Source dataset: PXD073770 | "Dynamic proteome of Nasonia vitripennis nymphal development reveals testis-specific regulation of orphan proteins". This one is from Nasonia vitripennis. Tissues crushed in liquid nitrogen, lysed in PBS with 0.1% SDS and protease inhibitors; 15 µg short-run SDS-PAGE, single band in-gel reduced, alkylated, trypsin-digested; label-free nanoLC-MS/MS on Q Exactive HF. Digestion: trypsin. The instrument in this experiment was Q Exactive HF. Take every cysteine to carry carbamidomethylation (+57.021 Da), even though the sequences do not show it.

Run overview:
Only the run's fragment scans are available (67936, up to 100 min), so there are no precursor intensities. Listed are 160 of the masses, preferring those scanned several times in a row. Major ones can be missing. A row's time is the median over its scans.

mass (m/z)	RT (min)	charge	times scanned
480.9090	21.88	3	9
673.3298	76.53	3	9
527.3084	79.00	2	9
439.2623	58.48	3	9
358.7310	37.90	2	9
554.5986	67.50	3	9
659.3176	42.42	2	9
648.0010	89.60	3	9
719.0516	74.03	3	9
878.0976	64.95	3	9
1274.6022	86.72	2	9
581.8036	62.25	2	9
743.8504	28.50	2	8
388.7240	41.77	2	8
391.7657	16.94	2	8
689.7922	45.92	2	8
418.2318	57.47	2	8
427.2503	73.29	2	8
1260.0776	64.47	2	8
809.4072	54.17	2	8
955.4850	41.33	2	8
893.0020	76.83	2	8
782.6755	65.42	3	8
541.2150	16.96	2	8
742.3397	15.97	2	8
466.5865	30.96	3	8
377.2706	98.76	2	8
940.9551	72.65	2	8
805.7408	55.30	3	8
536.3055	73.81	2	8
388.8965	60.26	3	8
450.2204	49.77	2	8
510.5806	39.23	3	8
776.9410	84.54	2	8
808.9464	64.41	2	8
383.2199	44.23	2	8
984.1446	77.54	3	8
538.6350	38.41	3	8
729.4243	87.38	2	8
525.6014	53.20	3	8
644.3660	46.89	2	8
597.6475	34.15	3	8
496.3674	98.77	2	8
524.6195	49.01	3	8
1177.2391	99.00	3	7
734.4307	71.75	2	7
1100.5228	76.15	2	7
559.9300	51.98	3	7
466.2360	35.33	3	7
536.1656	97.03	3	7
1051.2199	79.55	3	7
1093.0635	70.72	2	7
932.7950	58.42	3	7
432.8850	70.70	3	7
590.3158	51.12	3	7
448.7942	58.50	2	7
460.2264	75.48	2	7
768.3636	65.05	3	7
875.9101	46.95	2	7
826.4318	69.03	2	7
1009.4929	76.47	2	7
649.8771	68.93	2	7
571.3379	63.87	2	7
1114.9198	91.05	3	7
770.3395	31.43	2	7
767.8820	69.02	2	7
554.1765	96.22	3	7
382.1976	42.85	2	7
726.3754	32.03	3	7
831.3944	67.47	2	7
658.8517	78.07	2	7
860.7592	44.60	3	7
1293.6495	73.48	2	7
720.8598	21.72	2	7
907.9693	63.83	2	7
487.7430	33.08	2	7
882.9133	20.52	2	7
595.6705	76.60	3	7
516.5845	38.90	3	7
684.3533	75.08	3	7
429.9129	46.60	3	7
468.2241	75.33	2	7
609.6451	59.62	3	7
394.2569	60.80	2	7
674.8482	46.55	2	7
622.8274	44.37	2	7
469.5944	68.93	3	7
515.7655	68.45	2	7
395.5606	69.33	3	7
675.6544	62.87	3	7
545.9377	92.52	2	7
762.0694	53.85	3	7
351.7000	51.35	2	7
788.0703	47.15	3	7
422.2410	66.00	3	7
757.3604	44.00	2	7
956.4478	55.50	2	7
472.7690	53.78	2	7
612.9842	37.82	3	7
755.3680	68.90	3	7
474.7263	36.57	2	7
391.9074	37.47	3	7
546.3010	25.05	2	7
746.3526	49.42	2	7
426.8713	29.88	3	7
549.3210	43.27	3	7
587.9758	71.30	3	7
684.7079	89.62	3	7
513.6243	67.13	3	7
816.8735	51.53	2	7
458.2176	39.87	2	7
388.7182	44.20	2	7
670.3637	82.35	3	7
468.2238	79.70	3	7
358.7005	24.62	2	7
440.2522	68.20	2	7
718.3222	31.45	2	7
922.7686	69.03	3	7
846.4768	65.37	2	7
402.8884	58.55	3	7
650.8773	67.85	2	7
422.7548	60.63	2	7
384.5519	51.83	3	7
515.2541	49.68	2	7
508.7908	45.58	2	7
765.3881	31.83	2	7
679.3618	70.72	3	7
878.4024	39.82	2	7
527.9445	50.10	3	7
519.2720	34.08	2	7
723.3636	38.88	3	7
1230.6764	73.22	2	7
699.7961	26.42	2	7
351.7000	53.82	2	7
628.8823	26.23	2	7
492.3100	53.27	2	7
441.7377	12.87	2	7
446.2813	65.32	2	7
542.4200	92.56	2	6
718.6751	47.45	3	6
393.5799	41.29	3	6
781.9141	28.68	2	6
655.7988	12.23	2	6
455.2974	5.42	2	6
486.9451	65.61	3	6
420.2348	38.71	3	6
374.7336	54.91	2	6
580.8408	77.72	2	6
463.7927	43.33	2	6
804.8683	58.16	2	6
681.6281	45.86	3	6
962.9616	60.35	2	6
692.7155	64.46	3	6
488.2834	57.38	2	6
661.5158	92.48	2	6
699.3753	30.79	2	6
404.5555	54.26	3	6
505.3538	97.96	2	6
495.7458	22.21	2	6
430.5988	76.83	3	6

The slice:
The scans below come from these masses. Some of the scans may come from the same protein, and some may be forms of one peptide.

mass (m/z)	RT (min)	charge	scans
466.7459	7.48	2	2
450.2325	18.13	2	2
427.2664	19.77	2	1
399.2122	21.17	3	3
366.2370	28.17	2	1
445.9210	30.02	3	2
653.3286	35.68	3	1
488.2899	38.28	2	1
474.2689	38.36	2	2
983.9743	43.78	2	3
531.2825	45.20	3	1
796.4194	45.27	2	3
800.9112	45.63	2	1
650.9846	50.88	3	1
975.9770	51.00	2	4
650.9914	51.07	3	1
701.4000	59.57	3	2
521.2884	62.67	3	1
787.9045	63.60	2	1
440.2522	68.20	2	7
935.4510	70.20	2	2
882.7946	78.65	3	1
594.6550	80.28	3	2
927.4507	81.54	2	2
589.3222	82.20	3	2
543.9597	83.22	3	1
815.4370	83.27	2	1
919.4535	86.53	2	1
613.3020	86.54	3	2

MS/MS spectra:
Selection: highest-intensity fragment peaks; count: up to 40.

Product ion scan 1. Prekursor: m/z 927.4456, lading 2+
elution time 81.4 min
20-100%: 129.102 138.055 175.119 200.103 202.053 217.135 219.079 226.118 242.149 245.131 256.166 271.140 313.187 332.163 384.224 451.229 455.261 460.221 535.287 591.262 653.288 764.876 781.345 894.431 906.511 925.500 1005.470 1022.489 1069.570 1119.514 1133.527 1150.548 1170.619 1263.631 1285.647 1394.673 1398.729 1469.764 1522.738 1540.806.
Fragment matches:
175.119	y(1) +R
451.229	y(3) +FE
653.288	y(5) +SD
781.345	y(6) +Q
894.431	y(7) +L
1022.489	y(8) +Q
1150.548	y(9) +Q
1263.631	y(10) +I
1394.673	y(11) +M
1522.738	y(12) +Q
219.079	b(2) +AM[Oxidation]
332.163	b(3) +L
460.221	b(4) +Q
591.262	b(5) +M
1005.470	y(8)-NH3
1133.527	y(9)-NH3
217.135	internal MI-CO
242.149	internal LQ
245.131	internal MI
Interpretation: AM[Oxidation]LQMIQQLQSDFER
ID confidence: firm, 99%
Close rivals: none
Probably co-isolated: LAQAAIDTYTMTVVLSR (2+), giving b(3) 313.187, b(4) 384.224, b(5) 455.261, y(8) 906.511, y(9) 1069.570, y(10) 1170.619, y(11) 1285.647, y(12) 1398.729, y(13) 1469.764, y(14) 1540.806

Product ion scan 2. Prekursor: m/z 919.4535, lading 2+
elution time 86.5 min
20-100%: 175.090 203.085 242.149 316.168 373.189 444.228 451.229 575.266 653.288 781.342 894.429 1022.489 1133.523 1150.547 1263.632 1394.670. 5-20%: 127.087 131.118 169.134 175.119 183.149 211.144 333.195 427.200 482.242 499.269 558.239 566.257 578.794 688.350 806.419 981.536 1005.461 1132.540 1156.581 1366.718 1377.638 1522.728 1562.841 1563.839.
Compared with scan 1, this peptide measures about 15.98 Da lighter. Shared peaks include that scan's y(5), y(6), y(7), y(8), y(9), y(10), y(11) and y(12). Shifted by that mass: that scan's b(4) to 444.228, b(5) to 575.266.
Fragment matches:
175.119	y(1) +R
451.229	y(3) +FE
566.257	y(4) +D
653.288	y(5) +S
781.342	y(6) +Q
894.429	y(7) +L
1022.489	y(8) +Q
1150.547	y(9) +Q
1263.632	y(10) +I
1394.670	y(11) +M
1522.728	y(12) +Q
203.085	b(2) +AM
316.168	b(3) +L
444.228	b(4) +Q
575.266	b(5) +M
688.350	b(6) +I
1005.461	y(8)-NH3
1132.540	y(9)-H2O
1133.523	y(9)-NH3
1377.638	y(11)-NH3
427.200	b(4)-NH3
558.239	b(5)-NH3
175.090	a(2)
242.149	internal LQ
373.189	internal MLQ
Interpretation: AMLQMIQQLQSDFER
ID confidence: firm, 99%
Close rivals: none
Probably co-isolated: IEAGQVGINVPIPVPLPMFSFTGNKK (3+), giving b(10) 981.536, y(10) 1156.581, y(12) 1366.718, y(14) 1562.841

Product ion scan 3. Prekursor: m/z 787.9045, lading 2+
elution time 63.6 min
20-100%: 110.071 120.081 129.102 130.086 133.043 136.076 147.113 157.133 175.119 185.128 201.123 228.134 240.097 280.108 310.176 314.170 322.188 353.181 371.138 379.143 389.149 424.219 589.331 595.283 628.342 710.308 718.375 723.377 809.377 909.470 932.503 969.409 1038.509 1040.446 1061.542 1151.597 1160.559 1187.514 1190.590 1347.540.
Fragment matches:
147.113	y(1) +K
310.176	y(2) +Y
1038.509	y(8)
1151.597	y(9) +L
240.097	b(2) +[Gln->pyro-Glu]-QQ
353.181	b(3) +L
424.219	b(4) +A
909.470	b(8)
129.102	y(1)-H2O
130.086	y(1)-NH3
314.170	internal ALE
136.076	Imm-Y
Interpretation: [Gln->pyro-Glu]-QQLALEKDVEQYK
ID confidence: firm, 99%
Close rivals: none

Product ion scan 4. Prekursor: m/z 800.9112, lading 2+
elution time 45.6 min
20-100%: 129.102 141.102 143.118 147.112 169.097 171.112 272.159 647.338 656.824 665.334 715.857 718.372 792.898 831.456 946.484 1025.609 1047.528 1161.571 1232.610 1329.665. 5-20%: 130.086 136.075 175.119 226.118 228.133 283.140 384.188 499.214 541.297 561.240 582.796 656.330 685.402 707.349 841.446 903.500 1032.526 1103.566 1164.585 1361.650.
Fragment matches:
147.112	y(1) +K
647.338	y(6)
718.372	y(7) +A
831.456	y(8) +L
946.484	y(9) +D
1047.528	y(10) +T
1161.571	y(11) +N
1232.610	y(12) +A
1329.665	y(13) +P
665.334	y(13)++
715.857	y(14)++ +T
171.112	b(2) +AV
272.159	b(3) +T
129.102	y(1)-H2O
130.086	y(1)-NH3
656.330	y(13)-H2O++
656.824	y(13)-NH3++
707.349	y(14)-NH3++
143.118	a(2)
141.102	internal PA-CO
169.097	internal PA
283.140	internal PAN
384.188	internal TPAN
499.214	internal PANTD
Interpretation: AVTPANTDLANSDALK
ID confidence: firm, 99%
Close rivals: none

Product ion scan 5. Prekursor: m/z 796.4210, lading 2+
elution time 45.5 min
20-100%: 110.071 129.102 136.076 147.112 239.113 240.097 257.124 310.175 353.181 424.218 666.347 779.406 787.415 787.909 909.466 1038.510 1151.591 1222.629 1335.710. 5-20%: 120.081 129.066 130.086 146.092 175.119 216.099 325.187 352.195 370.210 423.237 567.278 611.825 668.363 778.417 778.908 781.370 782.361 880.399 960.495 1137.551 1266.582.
Relative to scan 3, this peptide measures about 17.03 Da heavier. Shared peaks include that scan's y(1), y(2), y(8) and y(9). Shifted by that mass: that scan's b(2) to 257.124, b(3) to 370.210.
Fragment matches:
147.112	y(1) +K
310.175	y(2) +Y
567.278	y(4) +EQ
666.347	y(5) +V
781.370	y(6) +D
909.466	y(7) +K
1038.510	y(8) +E
1151.591	y(9) +L
1222.629	y(10) +A
611.825	y(10)++
1335.710	y(11) +L
668.363	y(11)++
257.124	b(2) +QQ
370.210	b(3) +L
129.102	y(1)-H2O
130.086	y(1)-NH3
239.113	b(2)-H2O
240.097	b(2)-NH3
352.195	b(3)-H2O
353.181	b(3)-NH3
423.237	b(4)-H2O
424.218	b(4)-NH3
787.415	precursor-H2O++
787.909	precursor-NH3++
136.076	Imm-Y
Interpretation: QQLALEKDVEQYK
ID confidence: firm, 99%
Close rivals: none

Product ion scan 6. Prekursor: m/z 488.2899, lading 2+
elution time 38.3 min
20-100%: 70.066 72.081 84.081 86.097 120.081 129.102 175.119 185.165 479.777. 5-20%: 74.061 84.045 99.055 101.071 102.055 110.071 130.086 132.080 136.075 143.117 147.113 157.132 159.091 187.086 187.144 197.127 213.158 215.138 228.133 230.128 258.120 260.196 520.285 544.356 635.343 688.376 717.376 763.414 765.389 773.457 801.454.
Fragment matches:
175.119	y(1) +R
688.376	b(6)
801.454	b(7) +I
479.777	precursor-NH3++
84.045	Imm-E-H2O
86.097	Imm-L/I
102.055	Imm-E
120.081	Imm-F
Interpretation: REIAFAIR
ID confidence: good, 90%
Close rivals: none

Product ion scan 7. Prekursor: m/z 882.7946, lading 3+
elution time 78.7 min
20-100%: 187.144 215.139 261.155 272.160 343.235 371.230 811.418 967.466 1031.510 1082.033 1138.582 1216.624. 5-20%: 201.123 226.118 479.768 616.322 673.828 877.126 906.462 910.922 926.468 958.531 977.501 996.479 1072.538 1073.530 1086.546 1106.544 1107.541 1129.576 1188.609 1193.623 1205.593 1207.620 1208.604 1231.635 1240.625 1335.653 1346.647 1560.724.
Fragment matches:
261.155	y(2) +NK
958.531	y(8)
479.768	y(8)++
1231.635	y(11) +GTD
616.322	y(11)++
1346.647	y(12) +D
673.828	y(12)++
910.922	y(16)++
967.466	y(17)++ +L
1031.510	y(18)++ +K
1082.033	y(19)++ +T
1138.582	y(20)++ +I
1216.624	y(22)++ +GV
811.418	y(22)+++
215.139	b(2) +TI
272.160	b(3) +G
371.230	b(4) +V
1072.538	b(20)++
1193.623	b(22)++ +LE
1073.530	y(19)-NH3++
1129.576	y(20)-H2O++
1207.620	y(22)-H2O++
187.144	a(2)
343.235	a(4)
877.126	precursor-NH3+++
Interpretation: TIGVITKLDLMDDGTDARDILENK
ID confidence: firm, 99%
Close rivals: none

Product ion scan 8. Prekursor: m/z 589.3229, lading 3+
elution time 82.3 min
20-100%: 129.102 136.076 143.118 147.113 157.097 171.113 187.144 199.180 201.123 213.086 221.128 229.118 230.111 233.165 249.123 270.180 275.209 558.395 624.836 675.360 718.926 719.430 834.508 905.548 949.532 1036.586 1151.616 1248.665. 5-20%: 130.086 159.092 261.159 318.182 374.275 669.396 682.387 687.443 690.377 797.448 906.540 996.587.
Fragment matches:
147.113	y(1) +K
275.209	y(2) +K
374.275	y(3) +V
558.395	y(5) +AI
687.443	y(6) +E
834.508	y(7) +F
905.548	y(8) +A
1036.586	y(9) +M
1151.616	y(10) +D
1248.665	y(11) +P
624.836	y(11)++
675.360	y(12)++ +T
157.097	b(2) +VG
270.180	b(3) +L
130.086	y(1)-NH3
129.102	a(2)
143.118	internal GL-CO
171.113	internal GL
213.086	internal PD
221.128	internal FT-CO
233.165	internal LF-CO
249.123	internal FT
261.159	internal LF
318.182	internal GLF
Interpretation: VGLFTPDMAFEAIVKK
ID confidence: firm, 99%
Close rivals: none

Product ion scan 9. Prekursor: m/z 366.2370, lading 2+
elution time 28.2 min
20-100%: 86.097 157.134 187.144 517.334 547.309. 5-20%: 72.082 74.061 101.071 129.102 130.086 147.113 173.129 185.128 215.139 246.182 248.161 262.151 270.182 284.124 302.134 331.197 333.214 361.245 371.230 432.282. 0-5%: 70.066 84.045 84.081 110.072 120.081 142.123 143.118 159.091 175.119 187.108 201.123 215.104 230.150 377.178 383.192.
Fragment matches:
147.113	y(1) +K
248.161	y(2) +T
361.245	y(3) +I
517.334	y(5) +GV
215.139	b(2) +TI
371.230	b(4) +GV
129.102	y(1)-H2O
130.086	y(1)-NH3
230.150	y(2)-H2O
74.061	a(1)
187.144	a(2)
270.182	internal IGV
72.082	Imm-V
84.081	Imm-K-NH3
86.097	Imm-L/I
Interpretation: TIGVITK
ID confidence: good, 95%
Close rivals: none

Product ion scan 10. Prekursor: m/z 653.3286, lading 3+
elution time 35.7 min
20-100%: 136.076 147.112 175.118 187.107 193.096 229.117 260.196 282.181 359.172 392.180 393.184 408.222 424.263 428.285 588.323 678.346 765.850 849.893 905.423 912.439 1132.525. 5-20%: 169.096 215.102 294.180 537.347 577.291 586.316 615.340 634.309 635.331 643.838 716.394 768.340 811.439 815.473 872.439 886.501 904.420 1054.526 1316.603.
Fragment matches:
147.112	y(1) +K
260.196	y(2) +I
428.285	y(4) +PA
872.439	y(14)++
215.102	b(2) +DV
765.850	b(12)++
849.893	b(14)++ +PA
187.107	a(2)
282.181	internal PAI
136.076	Imm-Y
Interpretation: DVEQYKHFRPDDPAIK
ID confidence: good, 90%
Close rivals: none

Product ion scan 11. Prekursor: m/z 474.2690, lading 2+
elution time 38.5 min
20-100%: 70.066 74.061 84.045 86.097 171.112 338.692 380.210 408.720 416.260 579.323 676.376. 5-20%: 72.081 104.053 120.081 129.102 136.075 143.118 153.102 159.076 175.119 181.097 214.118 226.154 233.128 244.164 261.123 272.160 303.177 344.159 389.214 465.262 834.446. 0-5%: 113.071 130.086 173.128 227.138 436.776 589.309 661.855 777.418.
Fragment matches:
175.119	y(1) +R
303.177	y(2) +Q
416.260	y(3) +L
579.323	y(4) +Y
676.376	y(5) +P
338.692	y(5)++
777.418	y(6) +T
389.214	y(6)++
834.446	y(7) +G
171.112	b(2) +LG
272.160	b(3) +T
380.210	y(6)-H2O++
408.720	y(7)-H2O++
153.102	b(2)-H2O
143.118	a(2)
244.164	a(3)
465.262	precursor-H2O++
159.076	internal GT
233.128	internal PY-CO
261.123	internal PY
70.066	Imm-P
74.061	Imm-T
84.045	Imm-Q-NH3
86.097	Imm-L/I
136.075	Imm-Y
Interpretation: LGTPYLQR
ID confidence: firm, 99%
Close rivals: none

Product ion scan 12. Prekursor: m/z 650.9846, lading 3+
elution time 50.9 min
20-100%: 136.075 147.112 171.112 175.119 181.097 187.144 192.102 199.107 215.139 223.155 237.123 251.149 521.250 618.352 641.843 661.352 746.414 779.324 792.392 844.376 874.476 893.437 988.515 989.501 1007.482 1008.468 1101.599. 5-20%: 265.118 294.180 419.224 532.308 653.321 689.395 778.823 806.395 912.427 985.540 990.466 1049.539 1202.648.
Fragment matches:
147.112	y(1) +K
419.224	y(5)
532.308	y(6) +L
661.352	y(7) +E
792.392	y(8) +M
893.437	y(9) +T
1007.482	y(10) +N
215.139	b(2) +TI
187.144	a(2)
Interpretation: TIEGSGSAQINTMELSGGAK
ID confidence: good, 90%
Close rivals: none

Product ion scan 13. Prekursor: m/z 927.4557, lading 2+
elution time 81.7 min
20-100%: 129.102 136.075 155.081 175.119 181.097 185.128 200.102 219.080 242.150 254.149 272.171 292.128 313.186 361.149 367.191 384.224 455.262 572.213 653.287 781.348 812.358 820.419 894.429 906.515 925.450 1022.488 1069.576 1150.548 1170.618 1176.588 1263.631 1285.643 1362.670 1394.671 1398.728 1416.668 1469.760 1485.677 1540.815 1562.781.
The same precursor as scan 1 and at about the same time. The peaks in common include that scan's y(1), y(5), y(6), y(7), y(8), y(9), y(10) and y(11).
Fragment matches:
175.119	y(1) +R
653.287	y(5)
781.348	y(6) +Q
894.429	y(7) +L
1022.488	y(8) +Q
1150.548	y(9) +Q
1263.631	y(10) +I
1394.671	y(11) +M
219.080	b(2) +AM[Oxidation]
155.081	b(2)-CH4SO
Interpretation: AM[Oxidation]LQMIQQLQSDFER
ID confidence: good, 90%
Close rivals: none
Probably co-isolated: LAQAAIDTYTMTVVLSR (2+), giving b(2) 185.128, b(3) 313.186, b(4) 384.224, b(5) 455.262, y(9) 1069.576, y(10) 1170.618, y(11) 1285.643, y(12) 1398.728, y(13) 1469.760

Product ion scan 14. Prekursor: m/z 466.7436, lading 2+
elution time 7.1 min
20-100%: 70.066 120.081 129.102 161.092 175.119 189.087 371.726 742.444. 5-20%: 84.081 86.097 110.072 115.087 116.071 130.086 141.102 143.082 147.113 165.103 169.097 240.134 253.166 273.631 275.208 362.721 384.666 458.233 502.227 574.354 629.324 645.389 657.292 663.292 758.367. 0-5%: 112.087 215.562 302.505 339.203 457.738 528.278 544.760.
Fragment matches:
175.119	y(1) +R
663.292	y(5)
528.278	b(4)
629.324	b(5) +T
758.367	b(6) +E
253.166	b(2)-NH3
457.738	precursor-H2O++
458.233	precursor-NH3++
86.097	Imm-L/I
112.087	Imm-R-NH3
Interpretation: LREETER
ID confidence: good, 95%
Close rivals: none

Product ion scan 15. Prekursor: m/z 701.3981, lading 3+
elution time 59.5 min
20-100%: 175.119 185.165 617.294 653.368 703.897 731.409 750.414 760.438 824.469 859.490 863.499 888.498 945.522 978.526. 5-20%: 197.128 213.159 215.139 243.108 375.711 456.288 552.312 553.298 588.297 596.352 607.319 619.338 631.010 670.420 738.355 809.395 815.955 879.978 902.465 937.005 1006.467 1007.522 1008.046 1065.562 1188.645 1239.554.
Fragment matches:
175.119	y(1) +R
456.288	y(4) +PAL
670.420	y(6) +TL
596.352	y(10)++
653.368	y(11)++ +N
703.897	y(12)++ +T
760.438	y(13)++ +L
824.469	y(14)++ +Q
888.498	y(15)++ +Q
945.522	y(16)++ +N
213.159	b(2) +VL
815.955	y(14)-NH3++
879.978	y(15)-NH3++
937.005	y(16)-NH3++
185.165	a(2)
197.128	internal LT-H2O
215.139	internal LT
243.108	internal NQ
Interpretation: VLNQQLTNHIRDTLPALR
ID confidence: firm, 99%
Close rivals: none
Probably co-isolated: LHENLMANNSDLPTYITR (3+), giving y(4) 552.312, b(5) 607.319, y(6) 750.414, b(7) 809.395, y(7) 863.499, y(8) 978.526, y(9) 1065.562

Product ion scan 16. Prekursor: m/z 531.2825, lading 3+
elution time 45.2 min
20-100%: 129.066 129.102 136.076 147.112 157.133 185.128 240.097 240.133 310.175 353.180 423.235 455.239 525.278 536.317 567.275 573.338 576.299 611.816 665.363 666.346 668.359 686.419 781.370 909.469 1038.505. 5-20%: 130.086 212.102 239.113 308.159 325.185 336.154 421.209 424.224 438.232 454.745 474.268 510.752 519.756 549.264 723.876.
Same neutral mass as scan 5, at another charge and at about the same time. Recurring here: scan 5's y(2), y(4), y(5), y(6), y(7), y(8), y(10)++ and y(11)++.
Fragment matches:
147.112	y(1) +K
310.175	y(2) +Y
438.232	y(3) +Q
567.275	y(4) +E
666.346	y(5) +V
781.370	y(6) +D
909.469	y(7) +K
455.239	y(7)++
1038.505	y(8) +E
519.756	y(8)++
576.299	y(9)++ +L
611.816	y(10)++ +A
668.359	y(11)++ +L
129.102	y(1)-H2O
130.086	y(1)-NH3
421.209	y(3)-NH3
549.264	y(4)-H2O
510.752	y(8)-H2O++
723.876	y(12)-NH3++
239.113	b(2)-H2O
240.097	b(2)-NH3
353.180	b(3)-NH3
423.235	b(4)-H2O
536.317	b(5)-H2O
665.363	b(6)-H2O
454.745	b(8)-H2O++
525.278	precursor-H2O+++
157.133	internal LA-CO
185.128	internal LA
136.076	Imm-Y
Interpretation: QQLALEKDVEQYK
ID confidence: firm, 99%
Close rivals: none

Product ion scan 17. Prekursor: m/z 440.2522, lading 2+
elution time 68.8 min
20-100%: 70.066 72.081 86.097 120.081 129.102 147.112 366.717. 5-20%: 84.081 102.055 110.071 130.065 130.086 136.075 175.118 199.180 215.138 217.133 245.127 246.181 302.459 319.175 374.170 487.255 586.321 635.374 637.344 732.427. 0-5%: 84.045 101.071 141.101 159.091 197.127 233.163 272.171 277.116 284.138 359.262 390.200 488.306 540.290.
Fragment matches:
147.112	y(1) +K
246.181	y(2) +V
359.262	y(3) +I
488.306	y(4) +E
635.374	y(5) +F
732.427	y(6) +P
366.717	y(6)++
245.127	b(2) +FP
129.102	y(1)-H2O
130.086	y(1)-NH3
217.133	a(2)
277.116	internal FE
374.170	internal PFE
390.200	internal FEI
487.255	internal PFEI
586.321	internal PFEIV
70.066	Imm-P
72.081	Imm-V
84.045	Imm-E-H2O
84.081	Imm-K-NH3
86.097	Imm-L/I
102.055	Imm-E
120.081	Imm-F
Interpretation: FPFEIVK
ID confidence: firm, 99%
Close rivals: none

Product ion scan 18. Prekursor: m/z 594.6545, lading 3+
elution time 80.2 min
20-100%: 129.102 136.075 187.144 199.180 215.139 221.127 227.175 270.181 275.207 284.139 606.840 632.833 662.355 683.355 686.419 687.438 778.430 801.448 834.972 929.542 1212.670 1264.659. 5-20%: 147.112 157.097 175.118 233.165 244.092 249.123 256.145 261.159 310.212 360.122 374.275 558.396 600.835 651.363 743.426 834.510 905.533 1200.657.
Against scan 8, the neutral mass is about 15.99 Da heavier. Shared peaks include scan 8's b(2), b(3), y(1), y(2), y(3), y(5), y(6) and y(7). Moved by the same mass, divided by the ion's charge: that scan's y(11) to 1264.659, y(11)++ to 632.833, y(12)++ to 683.355.
Fragment matches:
147.112	y(1) +K
275.207	y(2) +K
374.275	y(3) +V
558.396	y(5) +AI
687.438	y(6) +E
834.510	y(7) +F
1264.659	y(11)
632.833	y(11)++
683.355	y(12)++ +T
157.097	b(2) +VG
270.181	b(3) +L
1200.657	y(11)-CH4SO
600.835	y(11)-CH4SO++
129.102	a(2)
360.122	internal PDM[Oxidation]
Interpretation: VGLFTPDM[Oxidation]AFEAIVKK
ID confidence: firm, 99%
Close rivals: none
Probably co-isolated: ILTLEPWKDGEVLLR (3+), giving y(1) 175.118, b(2) 227.175, y(6) 686.419, y(7) 801.448, y(8) 929.542, y(10) 1212.670

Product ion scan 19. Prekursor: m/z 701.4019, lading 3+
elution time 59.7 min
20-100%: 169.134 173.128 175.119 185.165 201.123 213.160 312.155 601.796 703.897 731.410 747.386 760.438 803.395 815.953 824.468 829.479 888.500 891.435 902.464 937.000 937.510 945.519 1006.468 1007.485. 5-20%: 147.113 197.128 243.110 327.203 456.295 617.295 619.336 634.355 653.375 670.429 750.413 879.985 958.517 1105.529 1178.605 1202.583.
The same precursor as scan 15 and at about the same time. Shared peaks include that scan's y(4), y(6), y(11)++, y(12)++, y(13)++, y(14)++, y(15)++ and y(16)++.
Fragment matches:
175.119	y(1) +R
456.295	y(4) +PAL
670.429	y(6) +TL
653.375	y(11)++
703.897	y(12)++ +T
760.438	y(13)++ +L
824.468	y(14)++ +Q
888.500	y(15)++ +Q
945.519	y(16)++ +N
213.160	b(2) +VL
327.203	b(3) +N
815.953	y(14)-NH3++
879.985	y(15)-NH3++
937.000	y(16)-NH3++
185.165	a(2)
243.110	internal NQ
Interpretation: VLNQQLTNHIRDTLPALR
ID confidence: firm, 99%
Close rivals: none
Probably co-isolated: KLLMSDDVPVDCPPQVYK (3+), giving y(1) 147.113, y(5) 634.355, y(6) 731.410, b(7) 803.395, y(7) 891.435, b(8) 902.464, y(8) 1006.468, y(9) 1105.529, y(10) 1202.583

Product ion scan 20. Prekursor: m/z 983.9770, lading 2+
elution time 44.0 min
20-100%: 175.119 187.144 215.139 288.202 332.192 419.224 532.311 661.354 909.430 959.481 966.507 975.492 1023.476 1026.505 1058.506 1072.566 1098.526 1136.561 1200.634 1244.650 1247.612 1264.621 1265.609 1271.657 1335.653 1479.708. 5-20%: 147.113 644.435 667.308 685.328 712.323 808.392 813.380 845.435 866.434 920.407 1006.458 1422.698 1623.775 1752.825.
Relative to scan 12, this peptide measures about 16.01 Da heavier. Recurring here: scan 12's b(2), y(1), y(5), y(6) and y(7). Shifted by that mass: that scan's y(8) to 808.392, y(9) to 909.430, y(10) to 1023.476.
Fragment matches:
147.113	y(1) +K
332.192	y(4) +GGA
419.224	y(5) +S
532.311	y(6) +L
661.354	y(7) +E
808.392	y(8) +M[Oxidation]
909.430	y(9) +T
1023.476	y(10) +N
1136.561	y(11) +I
1264.621	y(12) +Q
1335.653	y(13) +A
1422.698	y(14) +S
1479.708	y(15) +G
1623.775	y(17) +GS
1752.825	y(18) +E
215.139	b(2) +TI
1058.506	b(11)
845.435	y(9)-CH4SO
959.481	y(10)-CH4SO
1006.458	y(10)-NH3
1072.566	y(11)-CH4SO
1247.612	y(12)-NH3
1271.657	y(13)-CH4SO
813.380	b(9)-H2O
187.144	a(2)
Interpretation: TIEGSGSAQINTM[Oxidation]ELSGGAK
ID confidence: firm, 99%
Close rivals: none

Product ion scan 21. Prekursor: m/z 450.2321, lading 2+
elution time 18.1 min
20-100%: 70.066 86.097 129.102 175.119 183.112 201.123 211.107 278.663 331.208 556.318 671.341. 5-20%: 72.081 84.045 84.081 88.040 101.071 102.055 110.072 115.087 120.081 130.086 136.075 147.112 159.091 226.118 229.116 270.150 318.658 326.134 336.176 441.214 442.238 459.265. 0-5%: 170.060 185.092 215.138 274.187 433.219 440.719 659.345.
Fragment matches:
175.119	y(1) +R
274.187	y(2) +V
331.208	y(3) +G
459.265	y(4) +Q
556.318	y(5) +P
278.663	y(5)++
671.341	y(6) +D
336.176	y(6)++
229.116	b(2) +EV
442.238	y(4)-NH3
270.150	y(5)-NH3++
211.107	b(2)-H2O
326.134	b(3)-H2O
102.055	a(1)
201.123	a(2)
226.118	internal PQ
70.066	Imm-P
72.081	Imm-V
84.045	Imm-E-H2O
88.040	Imm-D
101.071	Imm-Q
Interpretation: EVDPQGVR
ID confidence: firm, 99%
Close rivals: none

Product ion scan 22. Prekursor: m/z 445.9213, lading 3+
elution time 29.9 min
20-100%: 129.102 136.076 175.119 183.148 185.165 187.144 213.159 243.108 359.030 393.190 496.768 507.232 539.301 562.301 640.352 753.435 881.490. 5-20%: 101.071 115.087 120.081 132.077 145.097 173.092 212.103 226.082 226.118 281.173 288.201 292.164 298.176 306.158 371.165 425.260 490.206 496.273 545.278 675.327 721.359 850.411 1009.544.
Against scan 15, this peptide measures about 766.43 Da lighter. The peaks in common include scan 15's b(2) and y(1). Shifted by that mass, divided by the ion's charge: that scan's y(16)++ to 562.301 (y(9)++ here).
Fragment matches:
175.119	y(1) +R
288.201	y(2) +I
425.260	y(3) +H
539.301	y(4) +N
640.352	y(5) +T
753.435	y(6) +L
881.490	y(7) +Q
1009.544	y(8) +Q
562.301	y(9)++ +N
213.159	b(2) +VL
496.273	y(8)-H2O++
496.768	y(8)-NH3++
185.165	a(2)
243.108	internal NQ
371.165	internal NQQ
101.071	Imm-Q
Interpretation: VLNQQLTNHIR
ID confidence: firm, 99%
Close rivals: none

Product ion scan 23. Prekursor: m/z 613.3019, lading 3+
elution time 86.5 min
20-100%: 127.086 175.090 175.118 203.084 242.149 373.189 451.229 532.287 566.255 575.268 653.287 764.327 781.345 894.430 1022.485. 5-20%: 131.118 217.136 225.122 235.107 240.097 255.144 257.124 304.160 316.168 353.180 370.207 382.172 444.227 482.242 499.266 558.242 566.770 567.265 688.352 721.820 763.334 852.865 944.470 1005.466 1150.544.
The same neutral mass as scan 2, at another charge and at about the same time. Recurring here: scan 2's y(1), y(3), y(4), y(5), y(6), y(7), y(8) and y(9).
Fragment matches:
175.118	y(1) +R
304.160	y(2) +E
451.229	y(3) +F
566.255	y(4) +D
653.287	y(5) +S
781.345	y(6) +Q
894.430	y(7) +L
1022.485	y(8) +Q
1150.544	y(9) +Q
203.084	b(2) +AM
316.168	b(3) +L
444.227	b(4) +Q
575.268	b(5) +M
688.352	b(6) +I
944.470	b(8) +QQ
763.334	y(6)-H2O
382.172	y(6)-H2O++
1005.466	y(8)-NH3
566.770	y(9)-H2O++
567.265	y(9)-NH3++
558.242	b(5)-NH3
175.090	a(2)
242.149	internal LQ
257.124	internal QQ
370.207	internal IQQ
373.189	internal MLQ
Interpretation: AMLQMIQQLQSDFER
ID confidence: firm, 99%
Close rivals: none

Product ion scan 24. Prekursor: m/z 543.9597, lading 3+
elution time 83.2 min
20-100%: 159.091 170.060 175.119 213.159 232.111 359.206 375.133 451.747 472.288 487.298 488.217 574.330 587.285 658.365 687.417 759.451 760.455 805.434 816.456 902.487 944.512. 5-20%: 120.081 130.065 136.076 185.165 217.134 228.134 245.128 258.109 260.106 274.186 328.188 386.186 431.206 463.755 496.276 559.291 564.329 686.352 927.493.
Fragment matches:
175.119	y(1) +R
274.186	y(2) +V
487.298	y(4) +NV
574.330	y(5) +S
687.417	y(6) +L
816.456	y(7) +E
944.512	y(8) +Q
260.106	b(2) +CV
375.133	b(3) +D
488.217	b(4) +L
587.285	b(5) +V
686.352	b(6) +V
927.493	y(8)-NH3
463.755	y(8)-H2O++
232.111	a(2)
559.291	a(5)
185.165	internal LV-CO
213.159	internal LV
228.134	internal VQ
258.109	internal QE
328.188	internal VDL
Interpretation: CVDLVVQELSNVVR
ID confidence: firm, 99%
Close rivals: none

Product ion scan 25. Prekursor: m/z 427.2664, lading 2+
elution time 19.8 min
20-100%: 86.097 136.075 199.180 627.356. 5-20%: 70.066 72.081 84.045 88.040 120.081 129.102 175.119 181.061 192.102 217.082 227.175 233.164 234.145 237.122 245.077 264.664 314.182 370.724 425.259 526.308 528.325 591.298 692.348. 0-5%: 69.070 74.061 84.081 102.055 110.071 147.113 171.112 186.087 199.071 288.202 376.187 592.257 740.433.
Fragment matches:
175.119	y(1) +R
288.202	y(2) +I
425.259	y(3) +H
526.308	y(4) +T
627.356	y(5) +T
314.182	y(5)++
740.433	y(6) +I
370.724	y(6)++
227.175	b(2) +II
199.180	a(2)
74.061	Imm-T
86.097	Imm-L/I
110.071	Imm-H
Interpretation: IITTHIR
ID confidence: firm, 99%
Close rivals: none

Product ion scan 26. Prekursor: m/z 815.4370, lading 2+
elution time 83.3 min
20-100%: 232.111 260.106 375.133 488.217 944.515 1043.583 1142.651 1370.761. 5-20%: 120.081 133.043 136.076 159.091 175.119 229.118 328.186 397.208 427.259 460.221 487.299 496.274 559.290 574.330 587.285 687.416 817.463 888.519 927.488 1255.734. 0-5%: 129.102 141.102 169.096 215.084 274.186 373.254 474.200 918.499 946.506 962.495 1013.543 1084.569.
Same neutral mass as scan 24, in a different charge state and at about the same time. Shared peaks include that scan's b(4), b(5), y(1), y(2), y(4), y(5), y(6) and y(8).
Fragment matches:
175.119	y(1) +R
274.186	y(2) +V
373.254	y(3) +V
487.299	y(4) +N
574.330	y(5) +S
687.416	y(6) +L
944.515	y(8) +QE
1043.583	y(9) +V
1142.651	y(10) +V
1255.734	y(11) +L
1370.761	y(12) +D
260.106	b(2) +CV
375.133	b(3) +D
488.217	b(4) +L
587.285	b(5) +V
927.488	y(8)-NH3
133.043	a(1)
232.111	a(2)
460.221	a(4)
559.290	a(5)
229.118	internal DL
328.186	internal VDL
Interpretation: CVDLVVQELSNVVR
ID confidence: firm, 99%
Close rivals: none

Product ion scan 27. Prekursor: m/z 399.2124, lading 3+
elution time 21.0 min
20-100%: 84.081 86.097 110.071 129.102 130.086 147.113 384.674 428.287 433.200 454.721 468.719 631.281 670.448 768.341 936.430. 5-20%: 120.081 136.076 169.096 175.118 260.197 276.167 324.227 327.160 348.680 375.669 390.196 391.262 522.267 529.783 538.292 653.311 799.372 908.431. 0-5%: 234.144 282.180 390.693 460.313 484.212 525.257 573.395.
Relative to scan 10, the neutral mass is about 762.35 Da lighter. Recurring here: scan 10's y(1), y(2) and y(4). Shifted by that mass, divided by the ion's charge: that scan's b(12)++ to 384.674 (b(6)++ here), b(14)++ to 468.719 (b(8)++ here).
Fragment matches:
147.113	y(1) +K
260.197	y(2) +I
428.287	y(4) +PA
529.783	y(9)++
538.292	b(4)
653.311	b(5) +D
327.160	b(5)++
768.341	b(6) +D
384.674	b(6)++
433.200	b(7)++ +P
936.430	b(8) +A
468.719	b(8)++
525.257	b(9)++ +I
129.102	y(1)-H2O
130.086	y(1)-NH3
375.669	b(6)-H2O++
908.431	a(8)
169.096	internal PA
282.180	internal PAI
484.212	internal RPDD
84.081	Imm-K-NH3
86.097	Imm-L/I
110.071	Imm-H
120.081	Imm-F
Interpretation: HFRPDDPAIK
ID confidence: firm, 99%
Close rivals: none

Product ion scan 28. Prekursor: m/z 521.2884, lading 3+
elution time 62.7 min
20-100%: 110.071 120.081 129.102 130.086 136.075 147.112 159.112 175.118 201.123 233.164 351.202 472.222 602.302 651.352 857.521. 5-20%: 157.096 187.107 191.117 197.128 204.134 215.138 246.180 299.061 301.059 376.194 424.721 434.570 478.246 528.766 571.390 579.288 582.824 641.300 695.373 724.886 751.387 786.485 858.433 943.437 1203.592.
Fragment matches:
147.112	y(1) +K
246.180	y(2) +V
582.824	y(9)++
651.352	y(10)++ +H
434.570	y(10)+++
724.886	y(11)++ +F
1203.592	b(9)
602.302	b(9)++
129.102	y(1)-H2O
130.086	y(1)-NH3
233.164	a(2)
110.071	Imm-H
120.081	Imm-F
Interpretation: LFHERFPFEIVK
ID confidence: firm, 99%
Close rivals: none

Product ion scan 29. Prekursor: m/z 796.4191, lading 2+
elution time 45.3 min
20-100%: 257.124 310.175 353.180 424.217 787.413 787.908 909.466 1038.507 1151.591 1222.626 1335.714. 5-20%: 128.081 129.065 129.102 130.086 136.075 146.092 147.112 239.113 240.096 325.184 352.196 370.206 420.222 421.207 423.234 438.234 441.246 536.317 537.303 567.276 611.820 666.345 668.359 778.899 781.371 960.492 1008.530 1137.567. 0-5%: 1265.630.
Same neutral mass as scan 16, in a different charge state and at about the same time. The peaks in common include that scan's y(3), y(4), y(5), y(6), y(7), y(8), y(10)++ and y(11)++.
Fragment matches:
147.112	y(1) +K
310.175	y(2) +Y
438.234	y(3) +Q
567.276	y(4) +E
666.345	y(5) +V
781.371	y(6) +D
909.466	y(7) +K
1038.507	y(8) +E
1151.591	y(9) +L
1222.626	y(10) +A
611.820	y(10)++
1335.714	y(11) +L
668.359	y(11)++
257.124	b(2) +QQ
370.206	b(3) +L
441.246	b(4) +A
129.102	y(1)-H2O
130.086	y(1)-NH3
420.222	y(3)-H2O
421.207	y(3)-NH3
239.113	b(2)-H2O
240.096	b(2)-NH3
352.196	b(3)-H2O
353.180	b(3)-NH3
423.234	b(4)-H2O
424.217	b(4)-NH3
536.317	b(5)-H2O
537.303	b(5)-NH3
1008.530	b(9)-NH3
1137.567	b(10)-NH3
1265.630	b(11)-NH3
787.413	precursor-H2O++
787.908	precursor-NH3++
136.075	Imm-Y
Interpretation: QQLALEKDVEQYK
ID confidence: firm, 99%
Close rivals: none

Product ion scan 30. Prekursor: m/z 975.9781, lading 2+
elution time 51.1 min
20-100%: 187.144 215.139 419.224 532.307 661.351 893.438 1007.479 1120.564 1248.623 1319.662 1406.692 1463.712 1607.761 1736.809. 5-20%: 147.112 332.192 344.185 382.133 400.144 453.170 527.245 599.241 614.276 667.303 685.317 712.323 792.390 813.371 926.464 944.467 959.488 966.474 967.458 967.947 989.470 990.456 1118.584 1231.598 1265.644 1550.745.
Same neutral mass as scan 12, at another charge and at about the same time. Shared peaks include scan 12's b(2), y(1), y(5), y(6), y(7), y(8), y(9) and y(10).
Fragment matches:
147.112	y(1) +K
332.192	y(4) +GGA
419.224	y(5) +S
532.307	y(6) +L
661.351	y(7) +E
792.390	y(8) +M
893.438	y(9) +T
1007.479	y(10) +N
1120.564	y(11) +I
1248.623	y(12) +Q
1319.662	y(13) +A
1406.692	y(14) +S
1463.712	y(15) +G
1550.745	y(16) +S
1607.761	y(17) +G
1736.809	y(18) +E
215.139	b(2) +TI
944.467	b(10)
989.470	y(10)-H2O
990.456	y(10)-NH3
1231.598	y(12)-NH3
527.245	b(6)-H2O
614.276	b(7)-H2O
685.317	b(8)-H2O
813.371	b(9)-H2O
926.464	b(10)-H2O
187.144	a(2)
967.458	precursor-NH3++
Interpretation: TIEGSGSAQINTMELSGGAK
ID confidence: firm, 99%
Close rivals: none

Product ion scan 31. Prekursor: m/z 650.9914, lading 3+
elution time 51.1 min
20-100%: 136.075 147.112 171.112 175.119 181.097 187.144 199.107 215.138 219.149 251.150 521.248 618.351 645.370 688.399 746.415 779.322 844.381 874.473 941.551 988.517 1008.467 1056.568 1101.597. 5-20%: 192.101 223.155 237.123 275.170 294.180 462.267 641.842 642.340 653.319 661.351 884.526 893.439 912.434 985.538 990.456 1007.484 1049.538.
Same neutral mass as scan 30, at another charge and at about the same time. Shared peaks include scan 30's b(2), y(1), y(7), y(9) and y(10).
Fragment matches:
147.112	y(1) +K
275.170	y(3) +GA
661.351	y(7)
893.439	y(9) +TM
1007.484	y(10) +N
215.138	b(2) +TI
990.456	y(10)-NH3
187.144	a(2)
Interpretation: TIEGSGSAQINTMELSGGAK
ID confidence: good, 90%
Close rivals: none

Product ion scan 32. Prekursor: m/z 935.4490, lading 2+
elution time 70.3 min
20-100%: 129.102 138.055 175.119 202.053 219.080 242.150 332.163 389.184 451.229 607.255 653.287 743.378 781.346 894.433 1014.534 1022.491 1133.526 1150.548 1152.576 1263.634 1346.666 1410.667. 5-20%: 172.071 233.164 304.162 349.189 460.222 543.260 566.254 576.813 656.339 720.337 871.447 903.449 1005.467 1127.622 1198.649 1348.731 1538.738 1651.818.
Against scan 13, this peptide measures about 15.99 Da heavier. Shared peaks include that scan's b(2), y(1), y(5), y(6), y(7), y(8), y(9) and y(10). Moved by the same mass: that scan's y(11) to 1410.667.
Fragment matches:
175.119	y(1) +R
304.162	y(2) +E
451.229	y(3) +F
566.254	y(4) +D
653.287	y(5) +S
781.346	y(6) +Q
894.433	y(7) +L
1022.491	y(8) +Q
1150.548	y(9) +Q
1263.634	y(10) +I
1410.667	y(11) +M[Oxidation]
1538.738	y(12) +Q
1651.818	y(13) +L
219.080	b(2) +AM[Oxidation]
332.163	b(3) +L
460.222	b(4) +Q
607.255	b(5) +M[Oxidation]
720.337	b(6) +I
1005.467	y(8)-NH3
1133.526	y(9)-NH3
1346.666	y(11)-CH4SO
543.260	b(5)-CH4SO
656.339	b(6)-CH4SO
903.449	precursor-CH4SO++
242.150	internal LQ
389.184	internal M[Oxidation]LQ
Interpretation: AM[Oxidation]LQM[Oxidation]IQQLQSDFER
ID confidence: firm, 99%
Close rivals: none

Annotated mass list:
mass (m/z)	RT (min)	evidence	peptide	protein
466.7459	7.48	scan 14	LREETER	Dynamin (A0A7M7Q164)
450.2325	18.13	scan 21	EVDPQGVR	Dynamin (A0A7M7Q164)
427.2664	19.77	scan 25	IITTHIR	Dynamin (A0A7M7Q164)
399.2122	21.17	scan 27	HFRPDDPAIK	Dynamin (A0A7M7Q164)
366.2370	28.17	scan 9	TIGVITK	Dynamin (A0A7M7Q164)
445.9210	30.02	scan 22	VLNQQLTNHIR	Dynamin (A0A7M7Q164)
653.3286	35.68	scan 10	DVEQYKHFRPDDPAIK	Dynamin (A0A7M7Q164)
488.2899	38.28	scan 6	REIAFAIR	Dynamin (A0A7M7Q164)
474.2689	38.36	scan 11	LGTPYLQR	Dynamin (A0A7M7Q164)
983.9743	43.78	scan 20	TIEGSGSAQINTM[Oxidation]ELSGGAK	Dynamin (A0A7M7Q164)
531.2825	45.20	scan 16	QQLALEKDVEQYK	Dynamin (A0A7M7Q164)
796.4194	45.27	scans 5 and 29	QQLALEKDVEQYK	Dynamin (A0A7M7Q164)
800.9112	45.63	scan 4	AVTPANTDLANSDALK	Dynamin (A0A7M7Q164)
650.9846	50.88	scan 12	TIEGSGSAQINTMELSGGAK	Dynamin (A0A7M7Q164)
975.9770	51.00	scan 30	TIEGSGSAQINTMELSGGAK	Dynamin (A0A7M7Q164)
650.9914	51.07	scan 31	TIEGSGSAQINTMELSGGAK	Dynamin (A0A7M7Q164)
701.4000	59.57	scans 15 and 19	VLNQQLTNHIRDTLPALR	Dynamin (A0A7M7Q164)
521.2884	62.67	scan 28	LFHERFPFEIVK	Dynamin (A0A7M7Q164)
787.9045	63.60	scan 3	[Gln->pyro-Glu]-QQLALEKDVEQYK	Dynamin (A0A7M7Q164)
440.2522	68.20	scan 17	FPFEIVK	Dynamin (A0A7M7Q164)
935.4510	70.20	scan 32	AM[Oxidation]LQM[Oxidation]IQQLQSDFER	Dynamin (A0A7M7Q164)
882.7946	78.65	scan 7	TIGVITKLDLMDDGTDARDILENK	Dynamin (A0A7M7Q164)
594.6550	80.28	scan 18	VGLFTPDM[Oxidation]AFEAIVKK	Dynamin (A0A7M7Q164)
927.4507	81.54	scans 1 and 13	AM[Oxidation]LQMIQQLQSDFER	Dynamin (A0A7M7Q164)
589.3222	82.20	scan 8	VGLFTPDMAFEAIVKK	Dynamin (A0A7M7Q164)
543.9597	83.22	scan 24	CVDLVVQELSNVVR	Dynamin (A0A7M7Q164)
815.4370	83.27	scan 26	CVDLVVQELSNVVR	Dynamin (A0A7M7Q164)
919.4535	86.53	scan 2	AMLQMIQQLQSDFER	Dynamin (A0A7M7Q164)
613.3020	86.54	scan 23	AMLQMIQQLQSDFER	Dynamin (A0A7M7Q164)

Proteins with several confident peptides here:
- Scans 1, 2, 3, 4, 5, 6, 7, 8, 9, 10, 11, 12, 13, 14, 15, 16, 17, 18, 19, 20, 21, 22, 23, 24, 25, 26, 27, 28, 29, 30, 31 and 32: 19 peptides of Dynamin (A0A7M7Q164). These scans cover residues 174-189, 193-224, 273-298, 304-326, 329-363, 367-378, 388-395, 402-417, 429-442 and 454-467 of its 911 residues.